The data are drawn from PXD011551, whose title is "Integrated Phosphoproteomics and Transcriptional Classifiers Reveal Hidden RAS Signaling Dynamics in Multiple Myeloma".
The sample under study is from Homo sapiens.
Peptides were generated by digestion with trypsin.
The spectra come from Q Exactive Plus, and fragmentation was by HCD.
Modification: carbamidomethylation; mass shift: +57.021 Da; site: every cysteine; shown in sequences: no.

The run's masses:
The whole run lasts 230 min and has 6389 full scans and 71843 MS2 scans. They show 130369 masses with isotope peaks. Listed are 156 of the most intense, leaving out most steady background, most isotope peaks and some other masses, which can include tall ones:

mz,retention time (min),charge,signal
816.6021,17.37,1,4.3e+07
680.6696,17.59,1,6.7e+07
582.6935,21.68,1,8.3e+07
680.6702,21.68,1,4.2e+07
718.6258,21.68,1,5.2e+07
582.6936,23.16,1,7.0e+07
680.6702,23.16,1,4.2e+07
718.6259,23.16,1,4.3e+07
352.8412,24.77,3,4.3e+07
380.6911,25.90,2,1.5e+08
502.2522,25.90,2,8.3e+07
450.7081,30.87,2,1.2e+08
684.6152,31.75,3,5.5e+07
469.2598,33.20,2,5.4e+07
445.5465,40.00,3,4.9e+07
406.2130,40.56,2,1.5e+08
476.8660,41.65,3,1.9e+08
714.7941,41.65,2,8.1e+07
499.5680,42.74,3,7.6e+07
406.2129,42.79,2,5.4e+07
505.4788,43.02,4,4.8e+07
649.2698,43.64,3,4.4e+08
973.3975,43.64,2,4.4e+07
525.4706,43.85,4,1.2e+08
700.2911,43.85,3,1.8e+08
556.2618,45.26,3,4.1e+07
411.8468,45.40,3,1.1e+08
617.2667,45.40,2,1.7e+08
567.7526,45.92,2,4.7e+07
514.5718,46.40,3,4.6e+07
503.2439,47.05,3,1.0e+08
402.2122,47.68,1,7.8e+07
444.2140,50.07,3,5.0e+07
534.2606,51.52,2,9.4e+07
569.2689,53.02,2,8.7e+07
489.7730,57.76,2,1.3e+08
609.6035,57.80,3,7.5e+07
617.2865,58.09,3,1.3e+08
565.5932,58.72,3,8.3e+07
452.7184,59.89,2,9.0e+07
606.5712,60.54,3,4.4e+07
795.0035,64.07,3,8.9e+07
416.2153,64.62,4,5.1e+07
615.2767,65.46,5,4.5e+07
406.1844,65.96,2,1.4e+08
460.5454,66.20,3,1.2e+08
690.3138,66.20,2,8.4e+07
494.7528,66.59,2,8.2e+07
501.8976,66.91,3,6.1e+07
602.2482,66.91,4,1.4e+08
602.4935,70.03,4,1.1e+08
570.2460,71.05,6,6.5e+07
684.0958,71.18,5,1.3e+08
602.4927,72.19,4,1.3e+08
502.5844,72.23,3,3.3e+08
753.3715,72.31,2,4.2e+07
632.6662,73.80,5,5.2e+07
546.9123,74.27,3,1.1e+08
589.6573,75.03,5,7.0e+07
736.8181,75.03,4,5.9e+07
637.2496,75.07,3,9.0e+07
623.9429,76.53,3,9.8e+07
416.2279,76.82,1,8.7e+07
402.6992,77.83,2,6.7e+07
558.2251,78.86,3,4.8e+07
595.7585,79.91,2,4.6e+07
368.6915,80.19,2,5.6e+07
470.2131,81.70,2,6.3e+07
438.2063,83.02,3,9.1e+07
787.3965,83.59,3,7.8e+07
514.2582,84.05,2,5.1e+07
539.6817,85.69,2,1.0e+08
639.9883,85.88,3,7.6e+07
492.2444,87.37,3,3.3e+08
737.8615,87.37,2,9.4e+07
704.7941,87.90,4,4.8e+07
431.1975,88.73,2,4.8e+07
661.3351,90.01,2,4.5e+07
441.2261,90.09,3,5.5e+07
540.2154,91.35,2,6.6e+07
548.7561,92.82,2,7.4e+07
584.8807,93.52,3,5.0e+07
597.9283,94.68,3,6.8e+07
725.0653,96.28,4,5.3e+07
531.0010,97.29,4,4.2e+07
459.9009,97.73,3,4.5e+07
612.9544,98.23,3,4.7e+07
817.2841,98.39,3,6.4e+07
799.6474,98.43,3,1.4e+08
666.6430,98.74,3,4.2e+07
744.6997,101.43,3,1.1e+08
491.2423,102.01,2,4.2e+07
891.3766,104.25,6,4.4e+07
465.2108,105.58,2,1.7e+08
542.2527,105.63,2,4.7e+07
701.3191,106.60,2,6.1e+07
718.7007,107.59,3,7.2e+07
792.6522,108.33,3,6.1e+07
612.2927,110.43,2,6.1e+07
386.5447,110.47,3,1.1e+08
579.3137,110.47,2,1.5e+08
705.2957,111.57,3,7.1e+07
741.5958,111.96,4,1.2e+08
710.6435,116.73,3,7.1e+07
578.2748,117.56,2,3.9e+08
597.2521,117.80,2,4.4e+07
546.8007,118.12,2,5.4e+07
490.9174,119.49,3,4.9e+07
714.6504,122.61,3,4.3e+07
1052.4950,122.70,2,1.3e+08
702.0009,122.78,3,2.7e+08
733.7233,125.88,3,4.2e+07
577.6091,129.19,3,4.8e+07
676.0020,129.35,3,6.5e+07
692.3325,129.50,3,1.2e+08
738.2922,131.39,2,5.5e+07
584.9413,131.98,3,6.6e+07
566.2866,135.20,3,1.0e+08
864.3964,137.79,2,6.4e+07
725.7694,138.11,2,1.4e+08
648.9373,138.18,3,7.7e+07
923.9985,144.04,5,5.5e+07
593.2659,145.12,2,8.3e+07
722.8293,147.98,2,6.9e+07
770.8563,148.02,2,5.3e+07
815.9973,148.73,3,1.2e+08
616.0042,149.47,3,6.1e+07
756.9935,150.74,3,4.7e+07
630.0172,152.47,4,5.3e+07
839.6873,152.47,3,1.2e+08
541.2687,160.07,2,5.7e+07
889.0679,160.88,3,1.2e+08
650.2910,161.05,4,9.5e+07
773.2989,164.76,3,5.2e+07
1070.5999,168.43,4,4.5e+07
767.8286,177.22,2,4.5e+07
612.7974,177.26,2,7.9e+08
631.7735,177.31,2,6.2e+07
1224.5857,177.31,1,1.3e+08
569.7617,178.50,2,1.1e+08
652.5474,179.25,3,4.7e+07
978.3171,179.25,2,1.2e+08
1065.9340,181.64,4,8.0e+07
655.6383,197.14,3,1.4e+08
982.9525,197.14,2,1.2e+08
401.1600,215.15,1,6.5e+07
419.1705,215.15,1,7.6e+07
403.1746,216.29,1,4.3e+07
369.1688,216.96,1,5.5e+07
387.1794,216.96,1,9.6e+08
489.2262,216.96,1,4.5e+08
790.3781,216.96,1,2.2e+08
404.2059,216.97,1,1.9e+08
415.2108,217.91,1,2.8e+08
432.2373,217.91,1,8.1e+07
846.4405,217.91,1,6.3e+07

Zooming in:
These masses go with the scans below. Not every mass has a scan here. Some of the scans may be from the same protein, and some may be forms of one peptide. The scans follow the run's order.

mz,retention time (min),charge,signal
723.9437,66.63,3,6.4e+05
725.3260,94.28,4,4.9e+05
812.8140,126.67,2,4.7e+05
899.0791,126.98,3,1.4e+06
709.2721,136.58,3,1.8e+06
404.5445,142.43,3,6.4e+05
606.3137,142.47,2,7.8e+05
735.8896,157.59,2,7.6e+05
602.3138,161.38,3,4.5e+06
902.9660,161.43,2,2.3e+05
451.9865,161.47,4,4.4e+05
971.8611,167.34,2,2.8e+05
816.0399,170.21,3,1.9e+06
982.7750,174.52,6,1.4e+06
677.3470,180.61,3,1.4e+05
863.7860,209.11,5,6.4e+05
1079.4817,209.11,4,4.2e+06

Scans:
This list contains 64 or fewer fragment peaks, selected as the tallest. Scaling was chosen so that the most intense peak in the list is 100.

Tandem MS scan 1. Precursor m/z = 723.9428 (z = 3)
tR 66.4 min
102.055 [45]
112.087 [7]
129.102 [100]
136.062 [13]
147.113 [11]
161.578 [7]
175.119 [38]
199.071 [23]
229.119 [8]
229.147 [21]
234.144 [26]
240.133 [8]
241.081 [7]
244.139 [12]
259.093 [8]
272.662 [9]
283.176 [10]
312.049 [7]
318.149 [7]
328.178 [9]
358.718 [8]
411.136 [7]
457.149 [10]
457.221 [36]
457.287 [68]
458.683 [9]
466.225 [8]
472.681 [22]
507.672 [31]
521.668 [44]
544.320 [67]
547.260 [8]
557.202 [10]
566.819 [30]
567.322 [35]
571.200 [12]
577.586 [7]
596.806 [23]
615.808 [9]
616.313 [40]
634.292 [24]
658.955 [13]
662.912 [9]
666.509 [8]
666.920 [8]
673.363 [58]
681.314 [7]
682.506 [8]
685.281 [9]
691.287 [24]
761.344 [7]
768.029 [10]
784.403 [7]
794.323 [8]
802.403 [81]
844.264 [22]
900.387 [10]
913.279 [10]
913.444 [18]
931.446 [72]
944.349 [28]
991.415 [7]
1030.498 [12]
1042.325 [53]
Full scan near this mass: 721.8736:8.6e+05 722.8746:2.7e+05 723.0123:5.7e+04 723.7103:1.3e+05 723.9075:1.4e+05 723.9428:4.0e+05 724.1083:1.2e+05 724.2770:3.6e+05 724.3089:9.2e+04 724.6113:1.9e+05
Identified fragments:
- y7, 802.403
- y8, 931.446
- y4, 457.287
- y5, 544.320
- y6, 673.363
- b9-H3PO4, 1042.325
- immonium E, 102.055
- b9-H3PO4²⁺, 521.668
- y1, 175.119
- y8-H2O²⁺, 457.221
- p-H3PO4³⁺, 691.287
- b7, 844.264
- y4²⁺, 229.147
- y8-H2O, 913.444
- b10-H3PO4²⁺, 571.200
- b2, 244.139
- y9, 1030.498
- b8-H3PO4, 913.279
- internal PGK, 283.176
- b8-H3PO4²⁺, 457.149
- y6-H2O²⁺, 328.178
- y5²⁺, 272.662
- internal EV, 229.119
- internal EE, 259.093
- y8²⁺, 466.225
- immonium R-NH3, 112.087
- b3, 411.136
- internal EE-H2O, 241.081
- y7-H2O, 784.403
Ranked matches: {"SRS[+79.9663]TCGDS[+79.9663]EVEEESPGKR": "tentative, 60%", "SRST[+79.9663]CGDS[+79.9663]EVEEESPGKR": "doubtful, 20%", "S[+79.9663]RSTCGDS[+79.9663]EVEEESPGKR": "doubtful, 10%"}
Protein: Bromodomain-containing protein 1 (BRD1, O95696)

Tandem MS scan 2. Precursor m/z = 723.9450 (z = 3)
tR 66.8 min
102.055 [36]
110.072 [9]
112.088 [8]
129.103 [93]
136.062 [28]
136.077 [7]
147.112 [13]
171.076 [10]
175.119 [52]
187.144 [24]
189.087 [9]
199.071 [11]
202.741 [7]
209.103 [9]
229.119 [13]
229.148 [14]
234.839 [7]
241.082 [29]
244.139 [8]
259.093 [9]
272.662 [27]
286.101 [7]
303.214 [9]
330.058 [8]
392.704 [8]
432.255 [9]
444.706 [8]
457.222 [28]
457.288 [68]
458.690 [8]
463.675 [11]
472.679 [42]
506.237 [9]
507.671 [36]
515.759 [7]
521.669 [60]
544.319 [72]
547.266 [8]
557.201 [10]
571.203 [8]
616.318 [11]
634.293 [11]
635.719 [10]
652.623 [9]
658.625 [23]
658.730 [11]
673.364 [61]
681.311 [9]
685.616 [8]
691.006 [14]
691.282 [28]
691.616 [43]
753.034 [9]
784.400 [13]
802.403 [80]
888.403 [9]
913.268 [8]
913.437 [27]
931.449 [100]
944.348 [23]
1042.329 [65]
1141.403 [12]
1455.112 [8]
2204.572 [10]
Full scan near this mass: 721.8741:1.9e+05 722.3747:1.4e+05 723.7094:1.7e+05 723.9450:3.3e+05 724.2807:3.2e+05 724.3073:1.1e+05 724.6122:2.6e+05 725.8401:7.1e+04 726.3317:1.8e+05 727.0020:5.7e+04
Identified fragments:
- y8, 931.449
- y7, 802.403
- y5, 544.319
- y4, 457.288
- b9-H3PO4, 1042.329
- y6, 673.364
- b9-H3PO4²⁺, 521.669
- y1, 175.119
- p-H3PO4³⁺ 13C, 691.616
- immonium E, 102.055
- internal EE-H2O, 241.082
- y8-H2O²⁺, 457.222
- p-H3PO4³⁺, 691.282
- y5²⁺, 272.662
- y8-H2O, 913.437
- y4²⁺, 229.148
- y7-H2O, 784.400
- internal EV, 229.119
- b10-H3PO4, 1141.403
- b11-H3PO4²⁺, 635.719
- y12²⁺, 681.311
- internal EE, 259.093
- y2, 303.214
- y7-H2O²⁺, 392.704
- b2, 244.139
- b10-H3PO4²⁺, 571.203
- immonium R-NH3, 112.088
- y9²⁺, 515.759
Ranked matches: {"SRS[+79.9663]T[+79.9663]CGDSEVEEESPGKR": "doubtful, 35%", "SRS[+79.9663]TCGDS[+79.9663]EVEEESPGKR": "doubtful, 20%", "S[+79.9663]RS[+79.9663]TCGDSEVEEESPGKR": "doubtful, 15%", "SRST[+79.9663]CGDS[+79.9663]EVEEESPGKR": "doubtful, 10%"}
Protein: Bromodomain-containing protein 1 (BRD1, O95696)

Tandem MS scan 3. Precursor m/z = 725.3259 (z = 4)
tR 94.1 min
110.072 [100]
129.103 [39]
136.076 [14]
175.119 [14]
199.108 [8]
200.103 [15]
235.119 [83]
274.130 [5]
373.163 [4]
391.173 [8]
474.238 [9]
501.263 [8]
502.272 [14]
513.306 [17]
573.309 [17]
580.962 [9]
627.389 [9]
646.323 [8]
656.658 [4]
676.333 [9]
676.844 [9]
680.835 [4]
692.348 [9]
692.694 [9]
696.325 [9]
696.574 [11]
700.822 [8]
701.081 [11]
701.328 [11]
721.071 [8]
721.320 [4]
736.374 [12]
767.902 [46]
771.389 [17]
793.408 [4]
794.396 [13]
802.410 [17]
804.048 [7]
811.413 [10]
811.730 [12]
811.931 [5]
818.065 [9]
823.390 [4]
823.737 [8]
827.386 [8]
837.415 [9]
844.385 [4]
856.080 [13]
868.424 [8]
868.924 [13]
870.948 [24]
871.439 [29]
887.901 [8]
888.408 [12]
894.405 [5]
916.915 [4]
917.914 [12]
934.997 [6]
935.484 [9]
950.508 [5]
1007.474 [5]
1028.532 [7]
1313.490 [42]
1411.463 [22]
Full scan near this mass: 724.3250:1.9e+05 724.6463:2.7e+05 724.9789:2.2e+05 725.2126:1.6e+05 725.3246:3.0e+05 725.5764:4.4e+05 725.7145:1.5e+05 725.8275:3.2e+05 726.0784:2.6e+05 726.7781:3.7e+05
Identified fragments:
- immonium H, 110.072
- b2, 235.119
- y13²⁺, 767.902
- y15-H3PO4²⁺, 870.948
- y5, 573.309
- y14-H3PO4²⁺, 802.410
- internal AQ, 200.103
- y1, 175.119
- y4, 502.272
- immonium Y, 136.076
- y6, 736.374
- y7, 837.415
- internal PT, 199.108
- b4-H3PO4, 391.173
- p-NH3⁴⁺, 721.071
- y20³⁺, 804.048
- y16-H3PO4²⁺, 934.997
- y8, 950.508
- p-NH3⁴⁺ 13C, 721.320
Ranked matches: {"HPSS[+79.9663]PCSVKHS[+79.9663]PTRETLTYAQAQR": "leaning, 70%", "HPS[+79.9663]SPCSVKHS[+79.9663]PTRETLTYAQAQR": "doubtful, 15%", "HPSSPCS[+79.9663]VKHS[+79.9663]PTRETLTYAQAQR": "doubtful, 10%"}
Protein: Bromodomain-containing protein 1 (BRD1, O95696)

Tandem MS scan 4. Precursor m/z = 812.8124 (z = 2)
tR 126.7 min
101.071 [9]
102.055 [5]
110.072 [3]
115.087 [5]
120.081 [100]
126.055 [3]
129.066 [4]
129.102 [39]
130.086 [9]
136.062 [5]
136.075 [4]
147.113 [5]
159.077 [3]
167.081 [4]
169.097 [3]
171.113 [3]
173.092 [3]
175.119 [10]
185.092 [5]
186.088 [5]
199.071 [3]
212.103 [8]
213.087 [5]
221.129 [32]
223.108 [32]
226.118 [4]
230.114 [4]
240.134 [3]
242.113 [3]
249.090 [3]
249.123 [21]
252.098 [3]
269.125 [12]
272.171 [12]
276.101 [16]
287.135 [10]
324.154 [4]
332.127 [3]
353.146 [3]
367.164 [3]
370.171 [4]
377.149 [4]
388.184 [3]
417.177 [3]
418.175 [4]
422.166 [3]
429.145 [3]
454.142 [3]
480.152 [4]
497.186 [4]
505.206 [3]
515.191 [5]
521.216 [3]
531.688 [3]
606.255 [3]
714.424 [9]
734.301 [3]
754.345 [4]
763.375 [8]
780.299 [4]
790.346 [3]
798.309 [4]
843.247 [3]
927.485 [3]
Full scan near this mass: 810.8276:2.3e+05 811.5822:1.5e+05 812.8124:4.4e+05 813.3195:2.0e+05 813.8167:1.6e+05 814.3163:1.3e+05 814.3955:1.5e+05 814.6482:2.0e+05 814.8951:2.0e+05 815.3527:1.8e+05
Identified fragments:
- immonium F, 120.081
- y2, 223.108
- b3, 276.101
- internal TGQ-H2O, 269.125
- internal TGQ, 287.135
- a2, 101.071
- b3-CH4SO, 212.103
- y3, 324.154
- b4, 377.149
- b2, 129.066
- internal TTGQ, 388.184
Ranked matches: {"AGM[+15.9949]TSS[+79.9663]PDATTGQTFG": "tentative, 50%", "AGM[+15.9949]TSSPDAT[+79.9663]TGQTFG": "doubtful, 15%", "AGM[+15.9949]TSSPDATT[+79.9663]GQTFG": "doubtful, 10%", "AGM[+15.9949]TS[+79.9663]SPDATTGQTFG": "doubtful, 10%"}
Protein: Zinc finger protein 148 (ZNF148, Q9UQR1)

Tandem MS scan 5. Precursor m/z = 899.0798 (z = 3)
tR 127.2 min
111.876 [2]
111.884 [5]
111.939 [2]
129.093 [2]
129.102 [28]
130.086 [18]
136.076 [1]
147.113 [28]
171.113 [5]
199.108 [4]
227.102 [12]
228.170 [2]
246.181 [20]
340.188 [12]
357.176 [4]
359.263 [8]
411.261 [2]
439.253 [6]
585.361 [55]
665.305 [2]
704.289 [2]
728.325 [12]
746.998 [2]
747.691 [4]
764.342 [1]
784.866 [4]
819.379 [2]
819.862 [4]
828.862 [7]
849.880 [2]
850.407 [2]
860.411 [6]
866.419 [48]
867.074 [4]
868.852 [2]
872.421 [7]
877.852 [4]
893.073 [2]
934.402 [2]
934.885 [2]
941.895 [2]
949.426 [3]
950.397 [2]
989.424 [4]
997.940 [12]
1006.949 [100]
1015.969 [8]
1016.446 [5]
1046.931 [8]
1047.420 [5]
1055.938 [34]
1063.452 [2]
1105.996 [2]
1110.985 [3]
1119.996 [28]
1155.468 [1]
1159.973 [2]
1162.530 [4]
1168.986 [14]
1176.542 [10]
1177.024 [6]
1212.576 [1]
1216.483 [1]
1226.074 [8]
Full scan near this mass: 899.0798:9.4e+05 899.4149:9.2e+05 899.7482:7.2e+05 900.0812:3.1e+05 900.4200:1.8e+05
Identified fragments:
- b20-H3PO4²⁺, 1006.949
- y5, 585.361
- p-H3PO4³⁺, 866.419
- b20²⁺, 1055.938
- y1-H2O, 129.102
- y1, 147.113
- b22-H3PO4²⁺, 1119.996
- y2, 246.181
- y1-NH3, 130.086
- b22²⁺, 1168.986
- internal PE, 227.102
- b14-H3PO4²⁺, 728.325
- internal PEI, 340.188
- b23-H3PO4²⁺, 1176.542
- b24-H3PO4²⁺, 1226.074
- b20-H2O²⁺, 1046.931
- y3, 359.263
- internal PEIV, 439.253
- b2, 171.113
- b20-NH3²⁺, 1047.420
- b4, 357.176
- b15-H3PO4²⁺, 784.866
- internal PE-CO, 199.108
- b19-H2O²⁺, 989.424
- y2-H2O, 228.170
- p-H2O³⁺, 893.073
- b17²⁺, 934.402
- b22-H2O²⁺, 1159.973
- b12²⁺, 665.305
- b16-NH3²⁺, 868.852
Ranked matches: {"LGADESEEEGRRGS[+79.9663]LSNAGDPEIVK": "leaning, 80%", "LGADES[+79.9663]EEEGRRGSLSNAGDPEIVK": "doubtful, 10%"}
Protein: Nardilysin (NRDC, O43847)

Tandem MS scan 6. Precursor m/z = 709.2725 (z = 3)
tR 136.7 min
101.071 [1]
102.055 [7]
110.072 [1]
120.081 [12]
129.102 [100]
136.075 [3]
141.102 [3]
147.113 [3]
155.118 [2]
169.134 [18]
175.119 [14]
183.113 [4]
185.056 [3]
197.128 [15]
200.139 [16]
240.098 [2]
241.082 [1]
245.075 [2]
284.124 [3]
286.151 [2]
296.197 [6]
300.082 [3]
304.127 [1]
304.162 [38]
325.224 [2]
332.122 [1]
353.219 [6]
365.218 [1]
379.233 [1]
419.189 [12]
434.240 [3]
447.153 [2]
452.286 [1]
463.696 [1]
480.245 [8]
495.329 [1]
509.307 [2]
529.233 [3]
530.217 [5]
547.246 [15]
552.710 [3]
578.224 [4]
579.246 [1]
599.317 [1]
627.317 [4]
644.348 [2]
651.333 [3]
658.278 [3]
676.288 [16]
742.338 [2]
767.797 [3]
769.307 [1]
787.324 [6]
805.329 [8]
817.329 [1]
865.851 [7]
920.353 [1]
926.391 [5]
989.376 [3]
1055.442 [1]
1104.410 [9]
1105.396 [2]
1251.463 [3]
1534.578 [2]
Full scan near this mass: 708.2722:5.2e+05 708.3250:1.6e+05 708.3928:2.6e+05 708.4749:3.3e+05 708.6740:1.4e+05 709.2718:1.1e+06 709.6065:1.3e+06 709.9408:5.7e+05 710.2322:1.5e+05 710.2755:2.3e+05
Identified fragments:
- y2, 304.162
- internal PV-CO, 169.134
- b2, 200.139
- y5, 676.288
- internal PV, 197.128
- y4, 547.246
- y1, 175.119
- immonium F, 120.081
- y3, 419.189
- y9-H3PO4, 1104.410
- y6, 805.329
- immonium E, 102.055
- y6-H2O, 787.324
- internal PVV, 296.197
- y4-NH3, 530.217
- b2-NH3, 183.113
- internal PVVS[+79.9663]D, 578.224
- y5-H2O, 658.278
- y8-H3PO4, 989.376
- y4-H2O, 529.233
- y9-H3PO4²⁺, 552.710
- y2-H2O, 286.151
- internal KPV, 325.224
- internal DE, 245.075
- b4-NH3, 379.233
- immonium Q, 101.071
- b5, 495.329
- y7, 920.353
Ranked matches: {"AKPVVS[+79.9663]DFDS[+79.9663]DEEQDER": "confident, 98%"}
Protein: SWI/SNF-related matrix-associated actin-dependent regulator of chromatin subfamily A member 2 (SMARCA2, P51531)

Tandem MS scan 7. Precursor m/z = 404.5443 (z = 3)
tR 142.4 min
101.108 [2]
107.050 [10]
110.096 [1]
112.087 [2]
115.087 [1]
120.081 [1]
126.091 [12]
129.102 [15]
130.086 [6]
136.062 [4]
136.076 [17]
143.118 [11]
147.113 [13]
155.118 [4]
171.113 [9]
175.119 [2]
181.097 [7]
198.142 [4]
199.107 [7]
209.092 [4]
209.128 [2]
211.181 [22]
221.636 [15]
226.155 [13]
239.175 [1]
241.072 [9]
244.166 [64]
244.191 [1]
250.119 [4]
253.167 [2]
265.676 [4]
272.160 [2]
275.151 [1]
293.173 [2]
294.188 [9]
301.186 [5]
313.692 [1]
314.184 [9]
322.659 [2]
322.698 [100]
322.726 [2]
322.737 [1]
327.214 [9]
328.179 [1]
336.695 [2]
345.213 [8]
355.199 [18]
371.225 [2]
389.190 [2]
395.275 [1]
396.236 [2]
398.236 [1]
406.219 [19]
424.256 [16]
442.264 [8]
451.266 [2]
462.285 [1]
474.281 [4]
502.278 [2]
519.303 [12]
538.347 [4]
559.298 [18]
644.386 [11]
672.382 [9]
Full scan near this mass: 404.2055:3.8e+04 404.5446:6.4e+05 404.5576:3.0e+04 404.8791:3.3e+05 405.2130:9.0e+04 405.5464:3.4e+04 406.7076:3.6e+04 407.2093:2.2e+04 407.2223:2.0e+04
Identified fragments:
- y2, 244.166
- b5-H3PO4, 559.298
- immonium Y, 136.076
- y4-H2O, 424.256
- y1-H2O, 129.102
- y4²⁺, 221.636
- y2-H2O, 226.155
- y1, 147.113
- a2, 143.118
- b6-H3PO4, 672.382
- b3, 327.214
- b2, 171.113
- y3, 345.213
- y4, 442.264
- y1-NH3, 130.086
- b6-H3PO4²⁺, 336.695
- immonium K, 101.108
- immonium R-NH3, 112.087
Ranked matches: {"GLRYS[+79.9663]LPTPK": "confident, 99%"}
Protein: RNA-binding protein NOB1 (NOB1, Q9ULX3)

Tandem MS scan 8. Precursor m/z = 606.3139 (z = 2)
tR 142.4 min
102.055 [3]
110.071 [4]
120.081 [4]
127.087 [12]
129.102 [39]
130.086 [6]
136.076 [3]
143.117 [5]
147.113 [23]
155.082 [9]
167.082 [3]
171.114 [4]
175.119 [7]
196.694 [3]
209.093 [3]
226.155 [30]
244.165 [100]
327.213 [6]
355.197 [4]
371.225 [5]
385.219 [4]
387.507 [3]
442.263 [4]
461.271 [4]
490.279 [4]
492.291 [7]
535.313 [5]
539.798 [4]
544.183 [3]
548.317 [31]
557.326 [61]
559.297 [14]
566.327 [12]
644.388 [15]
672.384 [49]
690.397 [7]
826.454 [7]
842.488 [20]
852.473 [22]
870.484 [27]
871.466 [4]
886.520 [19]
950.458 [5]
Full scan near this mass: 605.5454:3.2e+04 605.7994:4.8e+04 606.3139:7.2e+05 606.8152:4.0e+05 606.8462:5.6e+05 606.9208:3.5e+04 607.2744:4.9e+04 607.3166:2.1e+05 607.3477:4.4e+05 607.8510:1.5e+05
The same neutral mass as scan 7, at another charge and at about the same time. Recurring here: that scan's b2, b3, y1, y2 and y4.
Identified fragments:
- y2, 244.165
- p-H3PO4²⁺, 557.326
- b6-H3PO4, 672.384
- y1-H2O, 129.102
- y2-H2O, 226.155
- b8-H3PO4, 870.484
- y1, 147.113
- b5-H3PO4, 559.297
- y1-NH3, 130.086
- b3, 327.213
- b8-H2O, 950.458
- a2, 143.117
- b7-H3PO4²⁺, 385.219
- b2, 171.114
- b4, 490.279
- y4, 442.263
- immonium Y, 136.076
Ranked matches: {"GLRYS[+79.9663]LPTPK": "fairly confident, 85%", "GLRYSLPT[+79.9663]PK": "doubtful, 15%"}
Protein: RNA-binding protein NOB1 (NOB1, Q9ULX3)

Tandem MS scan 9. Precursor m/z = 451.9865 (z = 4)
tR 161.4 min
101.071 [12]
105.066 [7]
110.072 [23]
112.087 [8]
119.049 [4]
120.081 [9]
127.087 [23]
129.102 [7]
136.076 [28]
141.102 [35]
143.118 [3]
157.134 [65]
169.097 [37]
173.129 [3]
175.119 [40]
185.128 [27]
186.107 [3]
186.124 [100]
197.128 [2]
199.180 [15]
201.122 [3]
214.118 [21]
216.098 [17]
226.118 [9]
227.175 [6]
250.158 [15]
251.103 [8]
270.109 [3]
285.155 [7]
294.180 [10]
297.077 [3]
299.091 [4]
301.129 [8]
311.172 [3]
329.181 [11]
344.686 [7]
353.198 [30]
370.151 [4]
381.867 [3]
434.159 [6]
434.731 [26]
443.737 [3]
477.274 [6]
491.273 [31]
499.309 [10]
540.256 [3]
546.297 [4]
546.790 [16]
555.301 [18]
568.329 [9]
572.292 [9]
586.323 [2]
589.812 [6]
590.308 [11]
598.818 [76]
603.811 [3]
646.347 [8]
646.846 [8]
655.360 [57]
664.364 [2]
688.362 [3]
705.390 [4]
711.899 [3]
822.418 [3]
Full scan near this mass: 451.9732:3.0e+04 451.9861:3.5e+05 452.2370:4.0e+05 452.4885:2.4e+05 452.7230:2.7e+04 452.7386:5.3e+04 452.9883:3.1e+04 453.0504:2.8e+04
Identified fragments:
- a2, 186.124
- y10-H3PO4²⁺, 598.818
- internal AL-CO, 157.134
- y11-H3PO4²⁺, 655.360
- y1, 175.119
- internal PA, 169.097
- internal PA-CO, 141.102
- y8-H3PO4²⁺, 491.273
- y6-H3PO4²⁺, 353.198
- immonium Y, 136.076
- internal AL, 185.128
- y7-H3PO4²⁺, 434.731
- immonium H, 110.072
- b2, 214.118
- y9-H3PO4²⁺, 555.301
- internal SQ, 216.098
- internal LL-CO, 199.180
- y4²⁺, 250.158
- immonium Q, 101.071
- internal LSQ, 329.181
- y4, 499.309
- y5-H3PO4, 568.329
- internal YH, 301.129
- immonium R-NH3, 112.087
- b3, 285.155
- internal LL, 227.175
- y6-H3PO4, 705.390
- internal LS-CO, 173.129
- y12-H3PO4²⁺, 711.899
- y8²⁺, 540.256
- internal LS, 201.122
- internal LSQ-H2O, 311.172
Ranked matches: {"NVALLSQLYHS[+79.9663]PARR": "confident, 99%"}
Protein: ELAV-like protein 1 (ELAVL1, Q15717)

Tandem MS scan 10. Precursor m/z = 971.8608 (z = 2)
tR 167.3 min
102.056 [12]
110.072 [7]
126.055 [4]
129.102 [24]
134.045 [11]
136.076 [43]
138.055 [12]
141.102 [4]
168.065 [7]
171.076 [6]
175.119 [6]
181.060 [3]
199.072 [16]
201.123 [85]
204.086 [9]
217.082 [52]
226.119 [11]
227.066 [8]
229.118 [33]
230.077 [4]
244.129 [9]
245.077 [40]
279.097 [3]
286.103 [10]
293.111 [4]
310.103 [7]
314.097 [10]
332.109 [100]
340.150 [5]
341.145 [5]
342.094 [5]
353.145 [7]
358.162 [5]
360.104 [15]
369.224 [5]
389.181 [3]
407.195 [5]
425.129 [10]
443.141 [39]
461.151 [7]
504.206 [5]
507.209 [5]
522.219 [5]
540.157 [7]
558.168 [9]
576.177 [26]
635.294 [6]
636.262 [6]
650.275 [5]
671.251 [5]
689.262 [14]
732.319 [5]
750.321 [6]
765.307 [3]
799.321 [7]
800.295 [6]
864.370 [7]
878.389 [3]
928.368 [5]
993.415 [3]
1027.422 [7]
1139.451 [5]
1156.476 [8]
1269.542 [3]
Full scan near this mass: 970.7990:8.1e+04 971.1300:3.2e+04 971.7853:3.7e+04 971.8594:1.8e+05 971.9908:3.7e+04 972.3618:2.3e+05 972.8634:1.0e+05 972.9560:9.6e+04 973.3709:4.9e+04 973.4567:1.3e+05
Identified fragments:
- y3-H3PO4, 332.109
- a2, 201.123
- y2-H3PO4, 217.082
- immonium Y, 136.076
- internal DE, 245.077
- b2, 229.118
- y5-H3PO4, 576.177
- internal DED, 360.104
- y6-H3PO4, 689.262
- immonium E, 102.056
- y1, 134.045
- internal DK, 244.129
- b9, 1156.476
- internal DE-H2O, 227.066
- y4-H3PO4, 461.151
- b7, 864.370
- b8, 1027.422
- b6, 750.321
- b5, 635.294
- internal ELD-H2O, 340.150
- internal YDKD, 522.219
- b9-NH3, 1139.451
- b4, 507.209
- internal ELD, 358.162
- internal DED-H2O, 342.094
- b6-H2O, 732.319
- internal YE, 293.111
- internal DN, 230.077
- internal YD, 279.097
- b10, 1269.542
Ranked matches: {"DIYDKDNYELDEDT[+79.9663]D": "confident, 99%"}
Protein: Zinc finger MYM-type protein 2 (ZMYM2, Q9UBW7)

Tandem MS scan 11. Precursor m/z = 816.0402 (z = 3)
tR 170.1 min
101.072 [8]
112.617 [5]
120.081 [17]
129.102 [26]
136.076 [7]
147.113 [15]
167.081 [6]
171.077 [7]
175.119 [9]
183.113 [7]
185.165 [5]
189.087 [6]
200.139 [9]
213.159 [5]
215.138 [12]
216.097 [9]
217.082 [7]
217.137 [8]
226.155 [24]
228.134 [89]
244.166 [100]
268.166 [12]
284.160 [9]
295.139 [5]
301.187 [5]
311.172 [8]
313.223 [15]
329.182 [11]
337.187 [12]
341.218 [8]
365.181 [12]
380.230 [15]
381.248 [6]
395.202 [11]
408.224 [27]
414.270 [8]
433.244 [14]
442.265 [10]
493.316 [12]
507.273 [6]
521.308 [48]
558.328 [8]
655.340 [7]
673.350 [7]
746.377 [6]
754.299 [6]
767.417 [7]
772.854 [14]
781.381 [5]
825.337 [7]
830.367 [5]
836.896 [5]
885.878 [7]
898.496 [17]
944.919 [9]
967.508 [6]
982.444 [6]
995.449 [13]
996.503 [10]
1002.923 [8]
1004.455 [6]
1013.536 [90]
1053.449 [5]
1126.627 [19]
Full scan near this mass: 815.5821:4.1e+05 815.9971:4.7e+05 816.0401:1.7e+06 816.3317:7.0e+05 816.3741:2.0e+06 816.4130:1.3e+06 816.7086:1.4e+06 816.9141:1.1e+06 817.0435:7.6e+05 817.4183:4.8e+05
Identified fragments:
- y2, 244.166
- b3, 228.134
- y1-H2O, 129.102
- y2-H2O, 226.155
- y8, 898.496
- immonium F, 120.081
- y1, 147.113
- a4, 313.223
- y14²⁺, 772.854
- b5, 442.265
- a3, 200.139
- y5, 558.328
- b4, 341.218
- y18²⁺, 1002.923
- a5, 414.270
- y6, 673.350
- y6-H2O, 655.340
- y16-H2O²⁺, 885.878
- y19-H3PO4²⁺, 1004.455
- y15-H3PO4²⁺, 781.381
- y15²⁺, 830.367
- y19²⁺, 1053.449
Ranked matches: {"GGLLTSEEDSGFSTS[+79.9663]PKDNSLPK": "fairly confident, 85%", "GGLLTSEEDSGFS[+79.9663]TSPKDNSLPK": "doubtful, 5%"}
Protein: Zinc finger protein 148 (ZNF148, Q9UQR1)

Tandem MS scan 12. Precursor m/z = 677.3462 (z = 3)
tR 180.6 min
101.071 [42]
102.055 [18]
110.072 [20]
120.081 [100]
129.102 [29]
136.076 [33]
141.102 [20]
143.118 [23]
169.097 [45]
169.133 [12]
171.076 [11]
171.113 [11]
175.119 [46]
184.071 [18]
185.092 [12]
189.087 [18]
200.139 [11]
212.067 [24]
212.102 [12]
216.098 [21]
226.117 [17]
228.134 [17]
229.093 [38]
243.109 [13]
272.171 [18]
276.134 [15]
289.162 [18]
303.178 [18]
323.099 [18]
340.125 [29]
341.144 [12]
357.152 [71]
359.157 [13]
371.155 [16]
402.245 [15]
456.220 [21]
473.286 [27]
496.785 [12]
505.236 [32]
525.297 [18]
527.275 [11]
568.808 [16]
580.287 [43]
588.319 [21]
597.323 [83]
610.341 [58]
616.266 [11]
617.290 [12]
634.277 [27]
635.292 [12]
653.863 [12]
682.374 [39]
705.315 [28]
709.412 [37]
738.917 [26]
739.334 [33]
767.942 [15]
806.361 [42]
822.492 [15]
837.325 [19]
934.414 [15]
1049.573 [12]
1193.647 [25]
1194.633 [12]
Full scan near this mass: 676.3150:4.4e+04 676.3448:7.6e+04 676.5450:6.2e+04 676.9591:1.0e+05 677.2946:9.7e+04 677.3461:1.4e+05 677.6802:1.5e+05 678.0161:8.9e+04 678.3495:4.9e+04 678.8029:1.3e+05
Identified fragments:
- y12-H3PO4²⁺, 597.323
- b3, 357.152
- y5, 610.341
- y1, 175.119
- immonium Q, 101.071
- y14-H3PO4²⁺, 682.374
- b2, 229.093
- y6, 709.412
- b3-NH3, 340.125
- y4, 473.286
- y15-H3PO4²⁺, 738.917
- y12-H3PO4, 1193.647
- b2-NH3, 212.067
- internal LG-CO, 143.118
- b4, 456.220
- immonium H, 110.072
- y2, 303.178
- y10-H3PO4²⁺, 525.297
- internal QV, 228.134
- y11-H3PO4²⁺, 568.808
- y7, 822.492
- y3, 402.245
- internal NQ, 243.109
- y13-H3PO4²⁺, 653.863
- y9-H3PO4²⁺, 496.785
- internal QV-CO, 200.139
- internal LG, 171.113
Ranked matches: {"NNQVLGIGSGS[+79.9663]TIVHAVQR": "leaning, 70%", "NNQVLGIGSGST[+79.9663]IVHAVQR": "doubtful, 25%"}
Protein: Ribose-5-phosphate isomerase (RPIA, P49247)

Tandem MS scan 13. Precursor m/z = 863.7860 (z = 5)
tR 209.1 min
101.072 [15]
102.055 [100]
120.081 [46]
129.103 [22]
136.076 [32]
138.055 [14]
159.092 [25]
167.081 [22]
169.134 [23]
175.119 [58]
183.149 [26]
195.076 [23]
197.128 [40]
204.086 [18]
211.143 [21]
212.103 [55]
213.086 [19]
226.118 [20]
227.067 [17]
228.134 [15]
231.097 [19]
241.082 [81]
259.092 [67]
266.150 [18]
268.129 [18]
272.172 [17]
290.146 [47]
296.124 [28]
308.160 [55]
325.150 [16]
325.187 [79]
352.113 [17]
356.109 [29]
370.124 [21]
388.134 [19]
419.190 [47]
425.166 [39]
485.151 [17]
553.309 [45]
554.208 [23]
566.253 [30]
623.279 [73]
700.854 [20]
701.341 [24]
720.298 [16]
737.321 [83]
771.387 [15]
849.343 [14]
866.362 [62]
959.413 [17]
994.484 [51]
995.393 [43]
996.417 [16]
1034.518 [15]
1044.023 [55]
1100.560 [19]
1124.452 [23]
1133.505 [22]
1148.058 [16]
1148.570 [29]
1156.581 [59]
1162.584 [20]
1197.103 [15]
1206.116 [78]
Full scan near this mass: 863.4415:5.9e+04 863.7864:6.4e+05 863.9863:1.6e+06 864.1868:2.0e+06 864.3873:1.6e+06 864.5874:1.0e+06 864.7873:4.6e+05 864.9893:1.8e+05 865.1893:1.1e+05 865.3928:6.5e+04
Identified fragments:
- immonium E, 102.055
- y6, 737.321
- internal EE-H2O, 241.082
- b3, 325.187
- b21²⁺, 1206.116
- y5, 623.279
- internal EE, 259.092
- y7, 866.362
- b20²⁺, 1156.581
- y1, 175.119
- b3-NH3, 308.160
- b2, 212.103
- y2, 290.146
- y3, 419.190
- immonium F, 120.081
- internal VP, 197.128
- y7-NH3²⁺, 425.166
- y4, 566.253
- internal PL-CO, 183.149
- internal VP-CO, 169.134
- y9-NH3²⁺, 554.208
- b2-NH3, 195.076
- y9, 1124.452
- internal PL, 211.143
- internal EEE-H2O, 370.124
- internal EE-CO, 231.097
- internal EEE, 388.134
- y6-NH3, 720.298
- b20-NH3²⁺, 1148.058
- internal NI, 228.134
- b20³⁺, 771.387
- b21-H2O²⁺, 1197.103
- immonium Q, 101.072
- y7-NH3, 849.343
Ranked matches: {"NPLPNIDHELQELLIDRGEDVPS[+79.9663]EEEEEEENGFEDR": "fairly confident, 90%"}
Protein: RNA-binding protein NOB1 (NOB1, Q9ULX3)

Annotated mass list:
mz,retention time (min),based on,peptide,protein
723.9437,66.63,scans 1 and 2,SRS[+79.9663]TCGDS[+79.9663]EVEEESPGKR (site uncertain),BRD1
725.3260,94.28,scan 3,HPSS[+79.9663]PCSVKHS[+79.9663]PTRETLTYAQAQR (site uncertain),BRD1
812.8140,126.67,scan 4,AGM[+15.9949]TSS[+79.9663]PDATTGQTFG (site uncertain),ZNF148
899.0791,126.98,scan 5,LGADESEEEGRRGS[+79.9663]LSNAGDPEIVK (site uncertain),NRDC
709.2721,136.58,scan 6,AKPVVS[+79.9663]DFDS[+79.9663]DEEQDER,SMARCA2
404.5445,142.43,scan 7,GLRYS[+79.9663]LPTPK,NOB1
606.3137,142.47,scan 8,GLRYS[+79.9663]LPTPK (site uncertain),NOB1
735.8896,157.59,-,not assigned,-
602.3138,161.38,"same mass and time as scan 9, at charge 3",NVALLSQLYHS[+79.9663]PARR,ELAVL1
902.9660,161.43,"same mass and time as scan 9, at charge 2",NVALLSQLYHS[+79.9663]PARR,ELAVL1
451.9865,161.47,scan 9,NVALLSQLYHS[+79.9663]PARR,ELAVL1
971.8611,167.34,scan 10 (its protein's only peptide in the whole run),DIYDKDNYELDEDT[+79.9663]D,ZMYM2 (rests on one peptide)
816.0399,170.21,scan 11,GGLLTSEEDSGFSTS[+79.9663]PKDNSLPK (site uncertain),ZNF148
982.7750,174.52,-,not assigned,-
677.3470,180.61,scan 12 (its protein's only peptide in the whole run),NNQVLGIGSGS[+79.9663]TIVHAVQR (site uncertain),RPIA (rests on one peptide)
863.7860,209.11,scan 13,NPLPNIDHELQELLIDRGEDVPS[+79.9663]EEEEEEENGFEDR,NOB1
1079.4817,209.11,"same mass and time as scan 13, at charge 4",NPLPNIDHELQELLIDRGEDVPS[+79.9663]EEEEEEENGFEDR,NOB1

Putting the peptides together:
- Scans 1, 2 and 3: 2 peptides of Bromodomain-containing protein 1 (BRD1, O95696). These scans cover residues 15-38 and 801-818 of its 1058 residues.
- Scans 4 and 11: 2 peptides of Zinc finger protein 148 (ZNF148, Q9UQR1). These scans cover residues 292-314 and 779-794 of its 794 residues.
- Scans 7, 8 and 13: 2 peptides of RNA-binding protein NOB1 (NOB1, Q9ULX3). These scans cover residues 162-197 and 321-330 of its 412 residues.